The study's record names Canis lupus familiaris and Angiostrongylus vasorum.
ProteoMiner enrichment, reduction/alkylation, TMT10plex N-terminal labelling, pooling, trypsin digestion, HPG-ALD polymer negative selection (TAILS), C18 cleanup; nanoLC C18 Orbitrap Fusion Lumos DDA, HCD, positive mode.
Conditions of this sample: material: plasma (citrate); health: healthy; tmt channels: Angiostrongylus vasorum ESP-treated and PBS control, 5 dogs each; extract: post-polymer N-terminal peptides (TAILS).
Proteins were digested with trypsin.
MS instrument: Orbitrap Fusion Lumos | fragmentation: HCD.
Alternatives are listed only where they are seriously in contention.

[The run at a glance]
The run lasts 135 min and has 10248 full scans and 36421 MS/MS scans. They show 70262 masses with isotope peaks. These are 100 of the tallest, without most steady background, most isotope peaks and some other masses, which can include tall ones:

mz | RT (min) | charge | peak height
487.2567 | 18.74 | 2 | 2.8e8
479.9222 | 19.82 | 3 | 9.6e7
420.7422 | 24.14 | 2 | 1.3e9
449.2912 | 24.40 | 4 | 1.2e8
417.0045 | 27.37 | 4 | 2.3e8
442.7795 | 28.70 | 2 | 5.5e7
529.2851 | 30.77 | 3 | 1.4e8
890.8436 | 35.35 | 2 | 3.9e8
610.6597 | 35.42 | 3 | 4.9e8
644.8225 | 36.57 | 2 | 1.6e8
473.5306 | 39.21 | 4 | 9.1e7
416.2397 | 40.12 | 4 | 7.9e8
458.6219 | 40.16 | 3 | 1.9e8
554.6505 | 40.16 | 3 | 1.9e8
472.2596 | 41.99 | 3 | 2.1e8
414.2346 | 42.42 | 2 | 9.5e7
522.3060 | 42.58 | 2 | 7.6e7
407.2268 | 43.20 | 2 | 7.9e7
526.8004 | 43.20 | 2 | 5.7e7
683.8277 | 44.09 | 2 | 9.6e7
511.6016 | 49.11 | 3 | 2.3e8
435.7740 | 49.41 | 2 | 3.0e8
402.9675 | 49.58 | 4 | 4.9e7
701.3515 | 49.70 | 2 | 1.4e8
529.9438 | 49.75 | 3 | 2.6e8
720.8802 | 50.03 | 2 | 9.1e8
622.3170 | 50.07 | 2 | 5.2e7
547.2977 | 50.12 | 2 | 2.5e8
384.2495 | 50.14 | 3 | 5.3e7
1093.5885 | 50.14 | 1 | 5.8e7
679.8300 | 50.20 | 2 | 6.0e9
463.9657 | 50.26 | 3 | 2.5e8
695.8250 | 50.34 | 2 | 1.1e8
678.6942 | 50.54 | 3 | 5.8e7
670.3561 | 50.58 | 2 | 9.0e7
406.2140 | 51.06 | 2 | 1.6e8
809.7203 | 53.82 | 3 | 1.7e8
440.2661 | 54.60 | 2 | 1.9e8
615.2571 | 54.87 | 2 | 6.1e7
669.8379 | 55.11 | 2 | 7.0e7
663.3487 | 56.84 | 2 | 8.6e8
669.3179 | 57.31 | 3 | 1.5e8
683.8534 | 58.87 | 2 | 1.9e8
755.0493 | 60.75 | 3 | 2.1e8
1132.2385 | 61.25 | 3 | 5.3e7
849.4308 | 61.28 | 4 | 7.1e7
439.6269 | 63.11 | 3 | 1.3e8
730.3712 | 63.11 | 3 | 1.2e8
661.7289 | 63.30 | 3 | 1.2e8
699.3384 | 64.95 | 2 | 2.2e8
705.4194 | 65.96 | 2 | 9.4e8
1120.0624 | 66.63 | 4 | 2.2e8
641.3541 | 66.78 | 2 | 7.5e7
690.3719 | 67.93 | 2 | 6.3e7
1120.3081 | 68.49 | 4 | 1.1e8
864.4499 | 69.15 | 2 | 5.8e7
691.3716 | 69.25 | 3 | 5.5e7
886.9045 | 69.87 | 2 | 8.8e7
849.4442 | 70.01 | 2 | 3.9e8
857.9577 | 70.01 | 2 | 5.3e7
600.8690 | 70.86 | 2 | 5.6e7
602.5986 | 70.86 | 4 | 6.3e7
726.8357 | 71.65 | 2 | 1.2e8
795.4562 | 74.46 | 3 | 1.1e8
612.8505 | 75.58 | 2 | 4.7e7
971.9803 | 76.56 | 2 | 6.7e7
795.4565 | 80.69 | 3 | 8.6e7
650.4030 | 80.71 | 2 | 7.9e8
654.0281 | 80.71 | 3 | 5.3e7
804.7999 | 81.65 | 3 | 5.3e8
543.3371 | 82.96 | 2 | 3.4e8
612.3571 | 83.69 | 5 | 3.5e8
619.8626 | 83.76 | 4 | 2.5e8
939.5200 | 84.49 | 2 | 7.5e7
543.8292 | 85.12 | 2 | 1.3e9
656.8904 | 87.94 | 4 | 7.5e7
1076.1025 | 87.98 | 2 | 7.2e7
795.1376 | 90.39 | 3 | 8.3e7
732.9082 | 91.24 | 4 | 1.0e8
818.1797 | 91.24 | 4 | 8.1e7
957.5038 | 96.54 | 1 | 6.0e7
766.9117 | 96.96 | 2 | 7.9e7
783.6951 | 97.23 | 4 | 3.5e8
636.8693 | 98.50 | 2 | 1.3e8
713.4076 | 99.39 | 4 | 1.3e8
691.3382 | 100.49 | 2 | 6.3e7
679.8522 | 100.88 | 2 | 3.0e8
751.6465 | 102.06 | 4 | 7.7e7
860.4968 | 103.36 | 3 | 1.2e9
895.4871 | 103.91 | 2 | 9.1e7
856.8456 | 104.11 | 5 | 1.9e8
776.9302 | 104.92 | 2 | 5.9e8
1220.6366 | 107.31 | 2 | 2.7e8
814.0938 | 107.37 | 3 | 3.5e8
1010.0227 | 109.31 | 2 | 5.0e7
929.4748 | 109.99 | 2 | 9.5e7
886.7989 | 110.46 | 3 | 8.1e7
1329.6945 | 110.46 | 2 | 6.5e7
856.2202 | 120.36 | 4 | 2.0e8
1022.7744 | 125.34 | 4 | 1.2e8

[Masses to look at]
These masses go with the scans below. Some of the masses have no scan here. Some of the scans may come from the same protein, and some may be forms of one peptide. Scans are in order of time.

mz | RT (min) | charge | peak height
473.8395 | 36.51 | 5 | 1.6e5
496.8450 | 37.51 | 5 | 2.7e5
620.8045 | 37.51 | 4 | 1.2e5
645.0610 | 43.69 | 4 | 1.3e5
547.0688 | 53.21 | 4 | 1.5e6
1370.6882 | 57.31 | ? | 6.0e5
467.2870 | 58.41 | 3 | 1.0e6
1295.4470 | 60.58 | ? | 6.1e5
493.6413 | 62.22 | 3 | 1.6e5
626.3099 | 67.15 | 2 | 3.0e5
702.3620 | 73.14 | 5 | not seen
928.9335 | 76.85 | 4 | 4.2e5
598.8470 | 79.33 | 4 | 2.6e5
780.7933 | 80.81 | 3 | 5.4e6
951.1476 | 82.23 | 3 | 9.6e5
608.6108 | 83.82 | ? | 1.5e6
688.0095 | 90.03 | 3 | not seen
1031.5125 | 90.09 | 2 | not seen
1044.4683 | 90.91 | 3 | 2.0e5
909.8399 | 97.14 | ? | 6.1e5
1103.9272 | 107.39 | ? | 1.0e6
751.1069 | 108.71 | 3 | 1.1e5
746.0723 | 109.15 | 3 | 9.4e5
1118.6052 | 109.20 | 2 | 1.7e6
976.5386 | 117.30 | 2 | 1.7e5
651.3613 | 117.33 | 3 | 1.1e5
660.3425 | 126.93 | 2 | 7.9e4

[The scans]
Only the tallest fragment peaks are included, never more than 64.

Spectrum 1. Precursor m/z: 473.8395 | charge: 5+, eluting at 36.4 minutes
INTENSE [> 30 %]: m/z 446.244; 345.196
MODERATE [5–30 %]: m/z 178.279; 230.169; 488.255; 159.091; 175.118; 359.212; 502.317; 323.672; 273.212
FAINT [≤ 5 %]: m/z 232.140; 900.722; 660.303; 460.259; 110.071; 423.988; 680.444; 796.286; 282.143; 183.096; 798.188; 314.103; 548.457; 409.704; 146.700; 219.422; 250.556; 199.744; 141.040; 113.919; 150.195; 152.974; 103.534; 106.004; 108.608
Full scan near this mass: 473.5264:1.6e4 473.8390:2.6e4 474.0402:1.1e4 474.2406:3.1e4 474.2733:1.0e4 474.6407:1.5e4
Candidates, best first:
1) [+229.1629]-EEWDSGK[+229.1629]EQGPTHGHGR (prob. 0.90)
Interpreted peaks:
Imm-H	110.071
Imm-W	159.091
y1	175.118
tag ion	230.169
y2	232.140
y5 2+	282.143
b1	359.212
y8 2+	409.704
a2	460.259
b2	488.255

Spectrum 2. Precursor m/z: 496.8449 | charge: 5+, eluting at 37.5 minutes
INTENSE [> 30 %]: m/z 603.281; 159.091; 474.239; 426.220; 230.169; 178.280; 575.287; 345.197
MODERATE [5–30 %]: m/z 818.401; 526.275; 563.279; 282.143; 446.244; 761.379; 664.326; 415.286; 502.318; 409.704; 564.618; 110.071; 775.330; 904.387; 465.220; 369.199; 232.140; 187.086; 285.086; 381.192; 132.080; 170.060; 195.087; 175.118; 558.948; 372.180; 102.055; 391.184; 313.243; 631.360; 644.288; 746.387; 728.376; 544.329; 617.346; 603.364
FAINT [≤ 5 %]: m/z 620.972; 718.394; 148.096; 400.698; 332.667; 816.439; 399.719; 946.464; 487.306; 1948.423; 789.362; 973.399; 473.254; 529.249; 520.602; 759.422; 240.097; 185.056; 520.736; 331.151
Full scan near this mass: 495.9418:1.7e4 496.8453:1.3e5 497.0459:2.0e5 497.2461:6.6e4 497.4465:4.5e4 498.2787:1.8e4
Against scan 1, this peptide measures about 115.03 Da heavier. The peaks in common include that scan's y1, y2, y5 2+ and y8 2+. Moved by the same mass: that scan's b1 to 474.239 (b2 here), b2 to 603.281 (b3 here).
Candidates, best first:
1) [+229.1629]-DEEWDSGK[+229.1629]EQGPTHGHGR (prob. 0.99)
Interpreted peaks:
Imm-E	102.055
Imm-H	110.071
Imm-W	159.091
y1	175.118
internal HG	195.087
tag ion	230.169
y2	232.140
y5 2+	282.143
y6 2+	332.667
b1	345.197
y3	369.199
y7 2+	381.192
y8-H2O 2+	400.698
y8 2+	409.704
internal GK[+229.1629]	415.286
y4	426.220
a2	446.244
y9-NH3 2+	465.220
b2	474.239
internal K[+229.1629]E	487.306
internal SGK[+229.1629]	502.318
y13 3+	526.275
y10-H2O 2+	529.249
internal GK[+229.1629]E	544.329
y5	563.279
y14 3+	564.618
a3	575.287
b3	603.281
internal DSGK[+229.1629]	617.346
internal SGK[+229.1629]E	631.360
y6	664.326
y7	761.379
b4	789.362
y8	818.401
b5	904.387
y9	946.464

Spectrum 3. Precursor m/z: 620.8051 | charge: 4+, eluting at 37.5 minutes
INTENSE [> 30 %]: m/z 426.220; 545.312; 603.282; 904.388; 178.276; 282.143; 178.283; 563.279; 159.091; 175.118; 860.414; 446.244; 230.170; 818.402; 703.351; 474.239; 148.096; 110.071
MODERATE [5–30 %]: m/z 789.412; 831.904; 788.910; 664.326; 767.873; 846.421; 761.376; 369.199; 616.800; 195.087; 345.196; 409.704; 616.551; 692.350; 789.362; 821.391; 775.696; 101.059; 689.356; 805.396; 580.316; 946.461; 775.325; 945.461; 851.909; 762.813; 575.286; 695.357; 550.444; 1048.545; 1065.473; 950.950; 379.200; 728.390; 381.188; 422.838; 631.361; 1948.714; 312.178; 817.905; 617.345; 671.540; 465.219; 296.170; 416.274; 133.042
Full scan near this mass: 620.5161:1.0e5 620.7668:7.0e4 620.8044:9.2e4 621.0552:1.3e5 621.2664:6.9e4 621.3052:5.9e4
The same neutral mass as scan 2, at another charge and at about the same time. The peaks in common include scan 2's y4, y5, y5 2+, y6, y7, y8, y8 2+ and y9.
Candidates, best first:
1) [+229.1629]-DEEWDSGK[+229.1629]EQGPTHGHGR (prob. 0.99)
Interpreted peaks:
Imm-H	110.071
Imm-W	159.091
y1	175.118
internal HG	195.087
tag ion	230.170
y5 2+	282.143
b1	345.196
y3	369.199
y8 2+	409.704
y4	426.220
a2	446.244
y9-NH3 2+	465.219
b2	474.239
y5	563.279
a3	575.286
b3	603.282
prec-NH3 4+	616.551
prec-NH3 4+ iso1	616.800
internal DSGK[+229.1629]	617.345
internal SGK[+229.1629]E	631.361
y6	664.326
b8 2+	703.351
y7	761.376
b9 2+	767.873
y13 2+	788.910
b4	789.362
y13 2+ iso1	789.412
y8	818.402
b10 2+	831.904
y14 2+	846.421
b11 2+	860.414
b5	904.388
y9	946.461
b13-NH3 2+	950.950

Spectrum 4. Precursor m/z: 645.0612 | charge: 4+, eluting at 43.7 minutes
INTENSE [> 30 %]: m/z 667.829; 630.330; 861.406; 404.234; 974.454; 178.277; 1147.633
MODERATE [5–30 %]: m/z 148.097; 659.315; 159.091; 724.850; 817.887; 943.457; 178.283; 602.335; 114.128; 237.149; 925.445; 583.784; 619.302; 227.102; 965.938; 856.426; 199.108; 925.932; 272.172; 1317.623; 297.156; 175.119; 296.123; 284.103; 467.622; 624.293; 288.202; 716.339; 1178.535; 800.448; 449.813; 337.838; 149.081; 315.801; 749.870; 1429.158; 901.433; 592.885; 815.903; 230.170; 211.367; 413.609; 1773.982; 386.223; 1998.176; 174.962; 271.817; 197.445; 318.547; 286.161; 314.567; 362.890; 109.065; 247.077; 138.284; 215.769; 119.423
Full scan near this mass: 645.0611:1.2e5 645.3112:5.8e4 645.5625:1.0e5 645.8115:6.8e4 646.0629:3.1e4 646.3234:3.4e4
Candidates, best first:
1) [+229.1629]-SSPEPESWNPAQHC[+57.0215]QQGRPR (prob. 0.99)
Interpreted peaks:
Imm-W	159.091
y1	175.119
internal PE-CO	199.108
internal PE	227.102
tag ion	230.170
y2	272.172
internal PAQ	297.156
b2-H2O	386.223
b2	404.234
y9 2+	583.784
a4	602.335
y10 2+	619.302
b4	630.330
y11-NH3 2+	659.315
y11 2+	667.829
y12-NH3 2+	716.339
y12 2+	724.850
y13 2+	817.887
b6	856.426
y14 2+	861.406
b7-H2O	925.445
y15 2+	925.932
b7	943.457
y16-NH3 2+	965.938
y16 2+	974.454
y11-NH3	1317.623

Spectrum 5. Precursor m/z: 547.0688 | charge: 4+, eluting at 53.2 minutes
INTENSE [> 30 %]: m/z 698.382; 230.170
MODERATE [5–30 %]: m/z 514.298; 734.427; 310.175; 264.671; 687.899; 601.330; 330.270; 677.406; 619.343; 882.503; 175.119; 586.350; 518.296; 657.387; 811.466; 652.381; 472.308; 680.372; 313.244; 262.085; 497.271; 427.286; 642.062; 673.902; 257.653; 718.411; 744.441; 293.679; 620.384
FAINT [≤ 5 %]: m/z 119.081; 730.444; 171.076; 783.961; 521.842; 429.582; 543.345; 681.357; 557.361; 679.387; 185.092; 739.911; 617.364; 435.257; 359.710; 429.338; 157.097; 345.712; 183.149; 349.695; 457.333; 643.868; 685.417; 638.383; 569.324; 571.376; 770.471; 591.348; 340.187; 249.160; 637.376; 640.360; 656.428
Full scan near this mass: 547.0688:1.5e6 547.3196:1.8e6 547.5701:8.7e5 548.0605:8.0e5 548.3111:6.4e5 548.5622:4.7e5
Candidates, best first: not identified

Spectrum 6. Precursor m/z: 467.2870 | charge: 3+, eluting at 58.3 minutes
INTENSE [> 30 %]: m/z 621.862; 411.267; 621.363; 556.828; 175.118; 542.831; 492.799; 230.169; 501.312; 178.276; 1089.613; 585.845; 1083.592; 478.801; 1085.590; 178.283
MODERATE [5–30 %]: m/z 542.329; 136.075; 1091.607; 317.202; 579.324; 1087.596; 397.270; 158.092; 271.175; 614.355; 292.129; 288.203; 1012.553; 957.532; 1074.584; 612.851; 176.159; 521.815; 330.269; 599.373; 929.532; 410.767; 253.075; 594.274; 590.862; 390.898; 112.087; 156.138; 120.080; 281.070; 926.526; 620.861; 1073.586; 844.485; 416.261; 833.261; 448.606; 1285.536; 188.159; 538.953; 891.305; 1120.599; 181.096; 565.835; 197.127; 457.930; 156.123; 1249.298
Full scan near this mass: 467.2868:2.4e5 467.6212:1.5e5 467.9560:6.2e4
Candidates, best first:
1) [+229.1629]-SFK[+229.1629]YQIR (prob. 0.98)
Interpreted peaks:
Imm-R-NH3	112.087
Imm-F	120.080
Imm-Y	136.075
y1-NH3	158.092
y1	175.118
tag ion	230.169
y2-NH3	271.175
y2	288.203
b1	317.202
b3 2+	411.267
y3	416.261
b4 2+	492.799
y6 2+	542.329
b5 2+	556.828
y4	579.324

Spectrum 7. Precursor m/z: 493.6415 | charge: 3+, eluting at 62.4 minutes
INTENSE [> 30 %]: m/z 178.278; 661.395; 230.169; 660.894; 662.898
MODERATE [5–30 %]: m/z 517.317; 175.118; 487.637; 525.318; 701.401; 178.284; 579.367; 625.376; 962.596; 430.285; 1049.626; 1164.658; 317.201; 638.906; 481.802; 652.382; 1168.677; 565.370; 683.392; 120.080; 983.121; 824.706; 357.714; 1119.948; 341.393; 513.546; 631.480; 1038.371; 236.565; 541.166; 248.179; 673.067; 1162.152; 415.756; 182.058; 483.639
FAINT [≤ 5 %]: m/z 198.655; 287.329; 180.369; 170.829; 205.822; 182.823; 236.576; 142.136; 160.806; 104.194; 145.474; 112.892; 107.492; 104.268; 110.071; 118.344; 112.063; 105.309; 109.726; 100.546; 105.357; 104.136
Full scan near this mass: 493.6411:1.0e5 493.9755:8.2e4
Candidates, best first:
1) [+229.1629]-SLSPSVK[+229.1629]FR (prob. 0.99)
Interpreted peaks:
Imm-F	120.080
y1	175.118
tag ion	230.169
b1	317.201
b2	430.285
y6 2+	481.802
prec-H2O 3+	487.637
b3	517.317
y7 2+	525.318
b7 2+	579.367
b5-H2O	683.392
b5	701.401
y6	962.596
y7	1049.626

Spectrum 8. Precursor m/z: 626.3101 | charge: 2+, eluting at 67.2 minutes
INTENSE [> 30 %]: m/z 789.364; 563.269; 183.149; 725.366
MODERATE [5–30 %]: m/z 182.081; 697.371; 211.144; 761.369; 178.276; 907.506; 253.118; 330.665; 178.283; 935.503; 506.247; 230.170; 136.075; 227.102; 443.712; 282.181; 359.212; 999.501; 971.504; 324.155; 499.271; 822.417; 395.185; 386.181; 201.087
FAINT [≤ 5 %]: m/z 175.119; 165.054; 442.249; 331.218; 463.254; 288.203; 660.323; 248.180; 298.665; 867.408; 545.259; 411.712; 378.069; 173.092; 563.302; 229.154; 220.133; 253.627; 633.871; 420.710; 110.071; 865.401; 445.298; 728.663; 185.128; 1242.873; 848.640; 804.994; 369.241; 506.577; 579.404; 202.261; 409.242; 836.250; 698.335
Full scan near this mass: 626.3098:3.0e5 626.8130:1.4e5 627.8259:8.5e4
Candidates, best first:
1) [+229.1629]-EM[+15.9949]GPEPLAY (prob. 0.99)
Interpreted peaks:
Imm-Y	136.075
y1	182.081
internal PL-CO	183.149
internal LA	185.128
internal PL	211.144
internal PE	227.102
tag ion	230.170
y2	253.118
internal PLA	282.181
internal PEP	324.155
a1	331.218
b1	359.212
b2-CH4SO	442.249
y4	463.254
b3-CH4SO	499.271
b2	506.247
b3-H2O	545.259
b3	563.269
b4	660.323
b5-CH4SO	725.366
a5	761.369
b5	789.364
b6-CH4SO	822.417
b7-CH4SO	935.503
a7	971.504
b7	999.501

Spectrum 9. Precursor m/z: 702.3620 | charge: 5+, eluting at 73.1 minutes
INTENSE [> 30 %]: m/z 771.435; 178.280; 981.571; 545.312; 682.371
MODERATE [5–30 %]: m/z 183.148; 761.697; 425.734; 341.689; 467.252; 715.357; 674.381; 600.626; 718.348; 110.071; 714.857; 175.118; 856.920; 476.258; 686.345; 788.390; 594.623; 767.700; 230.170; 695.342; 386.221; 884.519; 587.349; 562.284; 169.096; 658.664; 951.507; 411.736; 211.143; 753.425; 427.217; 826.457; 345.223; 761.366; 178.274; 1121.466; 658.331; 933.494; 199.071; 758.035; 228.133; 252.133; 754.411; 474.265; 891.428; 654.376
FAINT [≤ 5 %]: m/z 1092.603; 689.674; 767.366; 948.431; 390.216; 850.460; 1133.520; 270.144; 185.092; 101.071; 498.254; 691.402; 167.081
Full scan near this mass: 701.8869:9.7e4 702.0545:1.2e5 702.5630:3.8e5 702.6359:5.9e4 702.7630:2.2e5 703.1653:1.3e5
Candidates, best first:
1) [+229.1629]-SLDHPATPQHDFHSVGQSEVQPLPSLEAVR (prob. 0.99)
Interpreted peaks:
Imm-Q	101.071
Imm-H	110.071
internal PS-H2O	167.081
internal PA	169.096
y1	175.118
internal PL-CO	183.148
internal PS	185.092
internal PL	211.143
internal VQ	228.133
tag ion	230.170
internal PAT-H2O	252.133
internal PAT	270.144
b4 2+	341.689
y3	345.223
y7 2+	386.221
b5 2+	390.216
b6 2+	425.734
internal PSLE	427.217
b7-H2O 2+	467.252
y4	474.265
b7 2+	476.258
internal PSLEA	498.254
b3	545.312
y5	587.349
b14 3+	600.626
a4	654.376
y6	674.381
b4	682.371
b17 3+	695.342
b11 2+	714.857
b11 2+ iso1	715.357
y7-H2O	753.425
y7-NH3	754.411
b19 3+	767.366
b19 3+ iso1	767.700
y7	771.435
b12 2+	788.390
b6	850.460
b13 2+	856.920
y8	884.519
b14-H2O 2+	891.428
b7-H2O	933.494
b7	951.507
y9	981.571
y10-NH3	1092.603

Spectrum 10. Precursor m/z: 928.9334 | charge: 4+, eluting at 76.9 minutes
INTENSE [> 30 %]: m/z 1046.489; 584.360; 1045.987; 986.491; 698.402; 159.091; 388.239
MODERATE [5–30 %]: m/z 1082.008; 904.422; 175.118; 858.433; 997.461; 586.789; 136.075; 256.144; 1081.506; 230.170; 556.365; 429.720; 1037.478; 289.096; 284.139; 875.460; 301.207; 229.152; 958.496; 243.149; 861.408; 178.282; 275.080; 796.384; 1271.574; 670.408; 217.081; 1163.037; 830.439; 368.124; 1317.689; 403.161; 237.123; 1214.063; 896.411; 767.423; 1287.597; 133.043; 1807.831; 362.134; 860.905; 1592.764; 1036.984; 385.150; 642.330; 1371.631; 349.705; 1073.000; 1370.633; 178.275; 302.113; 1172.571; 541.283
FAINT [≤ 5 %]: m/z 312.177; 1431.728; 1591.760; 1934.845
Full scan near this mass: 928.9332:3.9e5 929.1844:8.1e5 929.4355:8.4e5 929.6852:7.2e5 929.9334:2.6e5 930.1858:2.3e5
Candidates, best first:
1) [+229.1629]-ASPVNC[+57.0215]QWDTYAPWSEC[+57.0215]NGC[+57.0215]TK[+229.1629]TQTHR (prob. 0.99)
Interpreted peaks:
Imm-C(cam)	133.043
Imm-Y	136.075
Imm-W	159.091
y1	175.118
internal DT	217.081
tag ion	230.170
internal PW-CO	256.144
internal NC[+57.0215]	275.080
internal PW	284.139
internal C[+57.0215]Q	289.096
b1	301.207
internal WD	302.113
y2	312.177
internal WDT-H2O	385.150
b2	388.239
internal WDT	403.161
y4	541.283
a4	556.365
b4	584.360
y5	642.330
a5	670.408
b5	698.402
y11 2+	796.384
a6	830.439
b6	858.433
y12 2+	860.905
y12 2+ iso1	861.408
y13 2+	904.422
a7	958.496
b7	986.491
y14 2+	997.461
y15-H2O 2+	1036.984
y15-NH3 2+	1037.478
y15 2+	1045.987
y15 2+ iso1	1046.489
y16-NH3 2+	1073.000
y16 2+	1081.506
y16 2+ iso1	1082.008
y17 2+	1163.037
b8	1172.571
b9	1287.597
y9	1317.689
b10-H2O	1370.633
b10-H2O iso1	1371.631
y10	1431.728
y11	1591.760
y11 iso1	1592.764
y13	1807.831

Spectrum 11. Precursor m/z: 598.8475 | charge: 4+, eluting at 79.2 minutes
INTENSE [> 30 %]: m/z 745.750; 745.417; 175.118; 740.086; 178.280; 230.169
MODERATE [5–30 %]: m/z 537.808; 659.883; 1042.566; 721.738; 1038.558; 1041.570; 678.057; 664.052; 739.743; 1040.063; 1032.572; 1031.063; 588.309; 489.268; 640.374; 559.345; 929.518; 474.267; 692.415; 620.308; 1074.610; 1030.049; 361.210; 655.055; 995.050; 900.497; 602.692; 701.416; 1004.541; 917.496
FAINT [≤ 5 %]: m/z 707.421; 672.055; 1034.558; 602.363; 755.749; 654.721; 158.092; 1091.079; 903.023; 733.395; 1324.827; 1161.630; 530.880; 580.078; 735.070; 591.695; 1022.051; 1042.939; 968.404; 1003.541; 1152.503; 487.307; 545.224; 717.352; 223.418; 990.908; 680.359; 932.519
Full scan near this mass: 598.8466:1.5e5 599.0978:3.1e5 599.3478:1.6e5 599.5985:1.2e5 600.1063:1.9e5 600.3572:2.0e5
Candidates, best first:
1) [+229.1629]-MQMLK[+229.1629]LDK[+229.1629]ENAIDR (prob. 0.98)
Interpreted peaks:
y1-NH3	158.092
y1	175.118
tag ion	230.169
b1	361.210
y4	474.267
b2	489.268
y7 2+	537.808
b8 3+	559.345
y5	588.309
y11 3+	591.695
b3	620.308
b10 3+	640.374
b7 2+	659.883
b11 3+	664.052
y13 3+	678.057
y6	717.352
b4	733.395
b13 3+	740.086
y7	1074.610

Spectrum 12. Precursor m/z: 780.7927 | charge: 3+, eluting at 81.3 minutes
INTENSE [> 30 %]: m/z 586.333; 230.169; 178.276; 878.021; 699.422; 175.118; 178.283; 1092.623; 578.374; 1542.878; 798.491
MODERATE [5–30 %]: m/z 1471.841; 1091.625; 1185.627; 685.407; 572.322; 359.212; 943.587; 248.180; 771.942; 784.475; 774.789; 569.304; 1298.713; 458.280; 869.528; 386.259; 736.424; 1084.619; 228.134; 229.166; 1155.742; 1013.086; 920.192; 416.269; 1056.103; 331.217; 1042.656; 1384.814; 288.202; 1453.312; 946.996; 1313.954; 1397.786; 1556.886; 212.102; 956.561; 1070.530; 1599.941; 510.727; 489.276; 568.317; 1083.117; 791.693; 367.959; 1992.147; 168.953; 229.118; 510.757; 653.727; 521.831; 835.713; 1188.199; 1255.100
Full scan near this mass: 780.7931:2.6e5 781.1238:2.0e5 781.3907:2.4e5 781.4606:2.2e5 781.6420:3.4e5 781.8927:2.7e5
Candidates, best first:
1) [+229.1629]-EVQLVASGGDLVK[+229.1629]PGGSLR (prob. 0.75)
Interpreted peaks:
y1	175.118
internal PGG	212.102
internal VQ	228.134
internal DL	229.118
tag ion	230.169
y2	288.202
a1	331.217
b1	359.212
b2	458.280
y5	489.276
y8 2+	521.831
y6-H2O	568.317
y9 2+	578.374
b3	586.333
b4	699.422
y13 2+	736.424
y14 2+	771.942
prec-H2O 3+	774.789
b5	798.491
b6	869.528
b13 2+	878.021
y7	943.587
b7	956.561
y8	1042.656
y9	1155.742
b10	1185.627
b11	1298.713
y12	1384.814
b12	1397.786
y13	1471.841
y14	1542.878

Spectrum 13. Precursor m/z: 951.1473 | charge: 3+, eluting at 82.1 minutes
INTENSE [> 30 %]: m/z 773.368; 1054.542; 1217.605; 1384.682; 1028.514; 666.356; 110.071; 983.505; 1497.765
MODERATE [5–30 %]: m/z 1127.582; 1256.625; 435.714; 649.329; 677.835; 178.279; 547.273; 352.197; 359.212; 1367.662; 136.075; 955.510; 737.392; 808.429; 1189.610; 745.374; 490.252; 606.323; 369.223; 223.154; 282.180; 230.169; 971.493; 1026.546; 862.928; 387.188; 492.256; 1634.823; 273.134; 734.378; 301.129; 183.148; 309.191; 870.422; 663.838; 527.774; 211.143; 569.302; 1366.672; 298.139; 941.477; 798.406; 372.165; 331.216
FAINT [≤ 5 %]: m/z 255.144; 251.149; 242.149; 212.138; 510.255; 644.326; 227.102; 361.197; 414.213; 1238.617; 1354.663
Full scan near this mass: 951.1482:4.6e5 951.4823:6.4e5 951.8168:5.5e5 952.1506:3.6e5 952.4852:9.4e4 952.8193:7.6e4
Candidates, best first:
1) [+229.1629]-EMGPEPLAYHIQEVGYAAPP[+15.9949]SPPR (prob. 0.70)
Interpreted peaks:
Imm-H	110.071
Imm-Y	136.075
internal PL-CO	183.148
internal PL	211.143
internal HI-CO	223.154
internal PE	227.102
tag ion	230.169
internal IQ	242.149
internal HI	251.149
y2-NH3	255.144
internal YH-CO	273.134
internal PLA	282.180
internal PP[+15.9949]S	298.139
internal YH	301.129
a1	331.216
y3-NH3	352.197
b1	359.212
y3	369.223
internal AYH	372.165
internal YHI	414.213
b2	490.252
b3	547.273
y5	569.302
b4	644.326
y6-NH3	649.329
y6	666.356
b10 2+	677.835
b11 2+	734.378
y7	737.392
a5	745.374
b5	773.368
b12 2+	798.406
y8	808.429
b13 2+	862.928
b6	870.422
a7	955.510
y9	971.493
b7	983.505
a8	1026.546
y10	1028.514
b8	1054.542
y11	1127.582
a9	1189.610
b9	1217.605
y12-H2O	1238.617
y12	1256.625
b10	1354.663
y13-H2O	1366.672
y13-NH3	1367.662
y13	1384.682
y14	1497.765
y15	1634.823

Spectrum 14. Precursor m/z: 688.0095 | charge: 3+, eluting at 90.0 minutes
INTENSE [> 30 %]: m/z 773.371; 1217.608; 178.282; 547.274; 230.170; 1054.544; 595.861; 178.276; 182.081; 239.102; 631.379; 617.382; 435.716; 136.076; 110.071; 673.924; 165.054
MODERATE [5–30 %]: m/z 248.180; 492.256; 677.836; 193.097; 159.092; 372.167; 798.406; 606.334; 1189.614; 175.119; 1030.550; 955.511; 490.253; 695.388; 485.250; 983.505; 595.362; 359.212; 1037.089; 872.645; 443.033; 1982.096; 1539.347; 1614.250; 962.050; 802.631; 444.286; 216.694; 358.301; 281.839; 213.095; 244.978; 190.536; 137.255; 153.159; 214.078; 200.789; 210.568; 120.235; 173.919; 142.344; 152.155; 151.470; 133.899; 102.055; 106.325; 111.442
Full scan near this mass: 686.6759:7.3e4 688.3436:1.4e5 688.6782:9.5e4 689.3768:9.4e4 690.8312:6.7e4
Candidates, best first:
1) [+229.1629]-EMGPEPLAYHIQEVGY (prob. 0.99)
Interpreted peaks:
Imm-E	102.055
Imm-H	110.071
Imm-Y	136.076
y1	182.081
tag ion	230.170
y2	239.102
b1	359.212
internal AYH	372.167
internal LAYH	485.250
b2	490.253
b3	547.274
b10 2+	677.836
internal PLAYHI	695.388
b5	773.371
b12 2+	798.406
a7	955.511
b7	983.505
b8	1054.544
a9	1189.614
b9	1217.608

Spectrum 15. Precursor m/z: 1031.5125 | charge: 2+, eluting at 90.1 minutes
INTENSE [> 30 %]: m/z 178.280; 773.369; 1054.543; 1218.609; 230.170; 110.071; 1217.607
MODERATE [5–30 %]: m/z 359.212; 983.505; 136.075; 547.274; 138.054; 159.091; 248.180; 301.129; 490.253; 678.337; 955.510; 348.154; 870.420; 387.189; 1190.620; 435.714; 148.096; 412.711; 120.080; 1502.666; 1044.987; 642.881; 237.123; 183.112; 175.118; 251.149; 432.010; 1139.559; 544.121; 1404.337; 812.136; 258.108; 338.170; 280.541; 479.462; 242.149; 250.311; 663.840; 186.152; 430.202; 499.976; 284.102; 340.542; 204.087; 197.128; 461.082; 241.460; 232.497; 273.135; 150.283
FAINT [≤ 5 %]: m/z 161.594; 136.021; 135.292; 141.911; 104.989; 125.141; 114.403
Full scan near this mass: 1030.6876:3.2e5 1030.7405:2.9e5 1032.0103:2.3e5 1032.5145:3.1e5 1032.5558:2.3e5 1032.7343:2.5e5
The same neutral mass as scan 14, in a different charge state and at about the same time. The peaks in common include that scan's b1, b2, b3, b5, b7, b8 and b9.
Candidates, best first:
1) [+229.1629]-EMGPEPLAYHIQEVGY (prob. 0.99)
Interpreted peaks:
Imm-H	110.071
Imm-Y	136.075
tag ion	230.170
y3	338.170
b1	359.212
b2	490.253
b3	547.274
b5	773.369
b6	870.420
a7	955.510
b7	983.505
b8	1054.543
b9	1217.607
b9 iso1	1218.609

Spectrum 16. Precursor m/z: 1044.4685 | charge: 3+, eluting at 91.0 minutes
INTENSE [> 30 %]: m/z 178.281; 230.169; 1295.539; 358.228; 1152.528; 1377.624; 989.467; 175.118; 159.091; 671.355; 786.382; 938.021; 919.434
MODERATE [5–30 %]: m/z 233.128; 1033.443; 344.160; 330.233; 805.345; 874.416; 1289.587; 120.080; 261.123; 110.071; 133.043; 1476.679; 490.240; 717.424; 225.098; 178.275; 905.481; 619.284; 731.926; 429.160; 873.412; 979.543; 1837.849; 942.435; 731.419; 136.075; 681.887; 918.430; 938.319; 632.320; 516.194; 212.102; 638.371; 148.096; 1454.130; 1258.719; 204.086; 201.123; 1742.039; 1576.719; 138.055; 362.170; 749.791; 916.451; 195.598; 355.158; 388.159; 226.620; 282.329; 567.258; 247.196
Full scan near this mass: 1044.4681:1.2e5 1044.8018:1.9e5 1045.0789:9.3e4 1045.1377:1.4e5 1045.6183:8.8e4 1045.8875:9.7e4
Candidates, best first:
1) [+229.1629]-QPTDDSC[+57.0215]FDPYTVSHYAIGEEWER (prob. 0.99)
Interpreted peaks:
Imm-H	110.071
Imm-F	120.080
Imm-C(cam)	133.043
Imm-Y	136.075
Imm-W	159.091
y1	175.118
internal TV	201.123
internal SH	225.098
tag ion	230.169
internal PY-CO	233.128
internal PY	261.123
a1	330.233
internal PYT-H2O	344.160
b1	358.228
internal PYT	362.170
internal SHY	388.159
internal PTDD	429.160
y3	490.240
internal PTDDS	516.194
y4	619.284
b4	671.355
b5	786.382
y6	805.345
b6	873.412
y7	918.430
y8	989.467
b7	1033.443
y9	1152.528
y10	1289.587
b9	1295.539

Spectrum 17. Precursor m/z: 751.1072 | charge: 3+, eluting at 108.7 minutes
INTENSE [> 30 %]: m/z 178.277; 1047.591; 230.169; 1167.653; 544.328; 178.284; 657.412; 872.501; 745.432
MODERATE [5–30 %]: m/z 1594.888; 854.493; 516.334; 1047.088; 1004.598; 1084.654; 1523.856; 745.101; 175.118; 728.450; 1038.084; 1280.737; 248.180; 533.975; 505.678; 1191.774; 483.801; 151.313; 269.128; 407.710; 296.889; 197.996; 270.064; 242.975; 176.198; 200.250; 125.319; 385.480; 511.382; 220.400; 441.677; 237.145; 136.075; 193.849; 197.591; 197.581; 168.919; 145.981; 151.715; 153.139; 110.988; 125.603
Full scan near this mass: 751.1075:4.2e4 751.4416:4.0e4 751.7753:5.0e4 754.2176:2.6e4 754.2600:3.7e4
Candidates, best first:
1) [+229.1629]-SNLIAGSVLYIEEK[+229.1629]TR (prob. 0.99)
Interpreted peaks:
Imm-Y	136.075
y1	175.118
tag ion	230.169
a3	516.334
b3	544.328
b4	657.412
b5	728.450
prec-H2O 3+	745.101
prec-NH3 3+	745.432
y13 2+	854.493
b7	872.501
y6	1004.598
b9	1084.654
y7	1167.653
y8	1280.737
y11	1523.856
y12	1594.888

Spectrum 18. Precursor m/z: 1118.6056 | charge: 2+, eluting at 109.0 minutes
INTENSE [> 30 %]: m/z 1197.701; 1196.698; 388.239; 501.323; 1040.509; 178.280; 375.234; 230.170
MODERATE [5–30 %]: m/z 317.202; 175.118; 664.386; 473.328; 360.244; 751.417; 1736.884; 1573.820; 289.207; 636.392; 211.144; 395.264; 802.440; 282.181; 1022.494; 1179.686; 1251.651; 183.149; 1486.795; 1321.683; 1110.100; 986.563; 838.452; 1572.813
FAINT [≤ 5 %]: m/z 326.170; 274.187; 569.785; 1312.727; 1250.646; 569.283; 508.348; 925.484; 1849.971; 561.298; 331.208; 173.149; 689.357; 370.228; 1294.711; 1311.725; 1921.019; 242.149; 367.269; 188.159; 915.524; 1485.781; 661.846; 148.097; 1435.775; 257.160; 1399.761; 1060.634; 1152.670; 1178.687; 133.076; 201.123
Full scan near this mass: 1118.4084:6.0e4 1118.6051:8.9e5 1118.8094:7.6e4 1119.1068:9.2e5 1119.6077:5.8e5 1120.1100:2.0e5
Candidates, best first:
1) [+229.1629]-SALYSSSDPLALLQADTVR (prob. 0.99)
Interpreted peaks:
y1	175.118
internal PL-CO	183.149
internal TV	201.123
internal PL	211.144
tag ion	230.170
internal LQ	242.149
y2-NH3	257.160
y2	274.187
internal PLA	282.181
a1	289.207
b1	317.202
internal DPL	326.170
a2	360.244
b2-H2O	370.228
y3	375.234
b2	388.239
internal PLAL	395.264
a3	473.328
b3	501.323
internal PLALL	508.348
y5	561.298
a4	636.392
b4	664.386
y6	689.357
b5	751.417
y7	802.440
b6	838.452
y8	915.524
b7	925.484
y9	986.563
b8-H2O	1022.494
b8	1040.509
prec-NH3 2+	1110.100
y11-H2O	1178.687
y11	1196.698
y11 iso1	1197.701
b10	1250.646
b10 iso1	1251.651
y12	1311.725
y12 iso1	1312.727
b11	1321.683
y14	1485.781
y14 iso1	1486.795
y15	1572.813
y15 iso1	1573.820

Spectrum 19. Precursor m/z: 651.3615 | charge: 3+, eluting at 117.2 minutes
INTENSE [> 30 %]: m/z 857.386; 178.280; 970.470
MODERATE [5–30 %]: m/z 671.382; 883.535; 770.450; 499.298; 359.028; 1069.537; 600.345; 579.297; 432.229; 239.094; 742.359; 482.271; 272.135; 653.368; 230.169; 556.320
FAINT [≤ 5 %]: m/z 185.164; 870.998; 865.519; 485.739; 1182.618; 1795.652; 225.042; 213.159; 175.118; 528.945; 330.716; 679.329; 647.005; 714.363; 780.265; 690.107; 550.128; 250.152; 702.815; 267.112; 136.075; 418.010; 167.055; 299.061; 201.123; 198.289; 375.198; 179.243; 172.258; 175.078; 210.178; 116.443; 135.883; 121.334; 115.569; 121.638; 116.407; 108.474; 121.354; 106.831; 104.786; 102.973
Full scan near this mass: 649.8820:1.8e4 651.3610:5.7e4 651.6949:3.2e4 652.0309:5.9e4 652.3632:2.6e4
Candidates, best first:
1) [+229.1629]-SDFYDIVLVATPLNR (prob. 0.99)
Interpreted peaks:
Imm-Y	136.075
y1	175.118
internal IV-CO	185.164
internal IV	213.159
tag ion	230.169
y4 2+	250.152
y2-NH3	272.135
b2	432.229
y4-NH3	482.271
y4	499.298
b3	579.297
y5	600.345
y6-H2O	653.368
y6	671.382
a4	714.363
b4	742.359
y7	770.450
b5	857.386
y8-H2O	865.519
y8	883.535
b6	970.470
b7	1069.537
b8	1182.618

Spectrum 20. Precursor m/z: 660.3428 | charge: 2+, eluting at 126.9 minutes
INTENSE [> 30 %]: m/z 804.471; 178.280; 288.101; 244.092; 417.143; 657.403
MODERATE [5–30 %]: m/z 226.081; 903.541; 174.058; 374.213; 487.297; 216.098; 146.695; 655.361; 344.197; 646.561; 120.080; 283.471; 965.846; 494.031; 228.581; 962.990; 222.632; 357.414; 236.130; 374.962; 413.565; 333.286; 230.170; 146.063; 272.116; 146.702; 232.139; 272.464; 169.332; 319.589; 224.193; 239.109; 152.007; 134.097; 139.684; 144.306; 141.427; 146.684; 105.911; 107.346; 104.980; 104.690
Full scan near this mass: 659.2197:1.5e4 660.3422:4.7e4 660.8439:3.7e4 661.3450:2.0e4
Candidates, best first:
1) [+42.0106]-MNEVFGLIAAGR (prob. 0.99)
Interpreted peaks:
Imm-F	120.080
a1	146.063
b1	174.058
internal NE-CO	216.098
internal NE-H2O	226.081
y2	232.139
internal NE	244.092
b2	288.101
y4	374.213
b3	417.143
y5	487.297
y7	657.403
y8	804.471
y9	903.541

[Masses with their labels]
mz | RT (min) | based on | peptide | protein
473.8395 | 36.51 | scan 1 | [+229.1629]-EEWDSGK[+229.1629]EQGPTHGHGR | Thiol proteinase inhibitor (A0A8C0SVC3)
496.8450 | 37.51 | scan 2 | [+229.1629]-DEEWDSGK[+229.1629]EQGPTHGHGR | Thiol proteinase inhibitor (A0A8C0SVC3)
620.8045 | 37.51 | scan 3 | [+229.1629]-DEEWDSGK[+229.1629]EQGPTHGHGR | Thiol proteinase inhibitor (A0A8C0SVC3)
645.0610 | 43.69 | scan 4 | [+229.1629]-SSPEPESWNPAQHC[+57.0215]QQGRPR | ECM1
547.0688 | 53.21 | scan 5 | no label | -
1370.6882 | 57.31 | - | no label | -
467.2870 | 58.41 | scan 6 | [+229.1629]-SFK[+229.1629]YQIR | Thiol proteinase inhibitor (A0A8C0SVC3)
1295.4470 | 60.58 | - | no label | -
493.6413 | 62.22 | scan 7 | [+229.1629]-SLSPSVK[+229.1629]FR | CD5L
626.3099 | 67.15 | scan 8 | [+229.1629]-EM[+15.9949]GPEPLAY | ECM1
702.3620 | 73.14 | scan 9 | [+229.1629]-SLDHPATPQHDFHSVGQSEVQPLPSLEAVR | ECM1
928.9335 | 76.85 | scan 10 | [+229.1629]-ASPVNC[+57.0215]QWDTYAPWSEC[+57.0215]NGC[+57.0215]TK[+229.1629]TQTHR | Complement component C7 (A0A8P0T2K7)
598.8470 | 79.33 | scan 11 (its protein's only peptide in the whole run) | [+229.1629]-MQMLK[+229.1629]LDK[+229.1629]ENAIDR | TPM4 (rests on one peptide)
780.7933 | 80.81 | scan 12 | [+229.1629]-EVQLVASGGDLVK[+229.1629]PGGSLR (uncertain) | -
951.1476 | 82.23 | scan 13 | [+229.1629]-EMGPEPLAYHIQEVGYAAPP[+15.9949]SPPR (uncertain) | ECM1, if the peptide is right
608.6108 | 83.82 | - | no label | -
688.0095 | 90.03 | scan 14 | [+229.1629]-EMGPEPLAYHIQEVGY | ECM1
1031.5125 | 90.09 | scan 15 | [+229.1629]-EMGPEPLAYHIQEVGY | ECM1
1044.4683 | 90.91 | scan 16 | [+229.1629]-QPTDDSC[+57.0215]FDPYTVSHYAIGEEWER | FN1 (or a close relative)
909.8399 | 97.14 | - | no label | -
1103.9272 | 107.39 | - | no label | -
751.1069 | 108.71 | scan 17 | [+229.1629]-SNLIAGSVLYIEEK[+229.1629]TR | PCYOX1
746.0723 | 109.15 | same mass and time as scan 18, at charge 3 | [+229.1629]-SALYSSSDPLALLQADTVR | QSOX1
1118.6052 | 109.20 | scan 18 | [+229.1629]-SALYSSSDPLALLQADTVR | QSOX1
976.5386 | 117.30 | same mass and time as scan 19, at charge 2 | [+229.1629]-SDFYDIVLVATPLNR | PCYOX1
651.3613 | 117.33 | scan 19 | [+229.1629]-SDFYDIVLVATPLNR | PCYOX1
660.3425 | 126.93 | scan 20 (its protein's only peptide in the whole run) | [+42.0106]-MNEVFGLIAAGR | DUF775 domain-containing protein (A0A0K0CUH9) (rests on one peptide)

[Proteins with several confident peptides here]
- Scans 1, 2, 3 and 6: 3 peptides of Thiol proteinase inhibitor (A0A8C0SVC3, Canis lupus). These scans cover residues 73-79 and 414-431 of its 650 residues.
- Scans 4, 8, 9, 14 and 15: 4 peptides of Extracellular matrix protein 1 (ECM1, A0A8I3P5P0, Canis lupus). These scans cover residues 32-47, 60-89 and 160-179 of its 584 residues. Scan 13 may belong here too.
- Scans 17 and 19: 2 peptides of Prenylcysteine oxidase 1 (PCYOX1, A0A8C0QQV5, Canis lupus). These scans cover residues 267-282 and 305-319 of its 505 residues.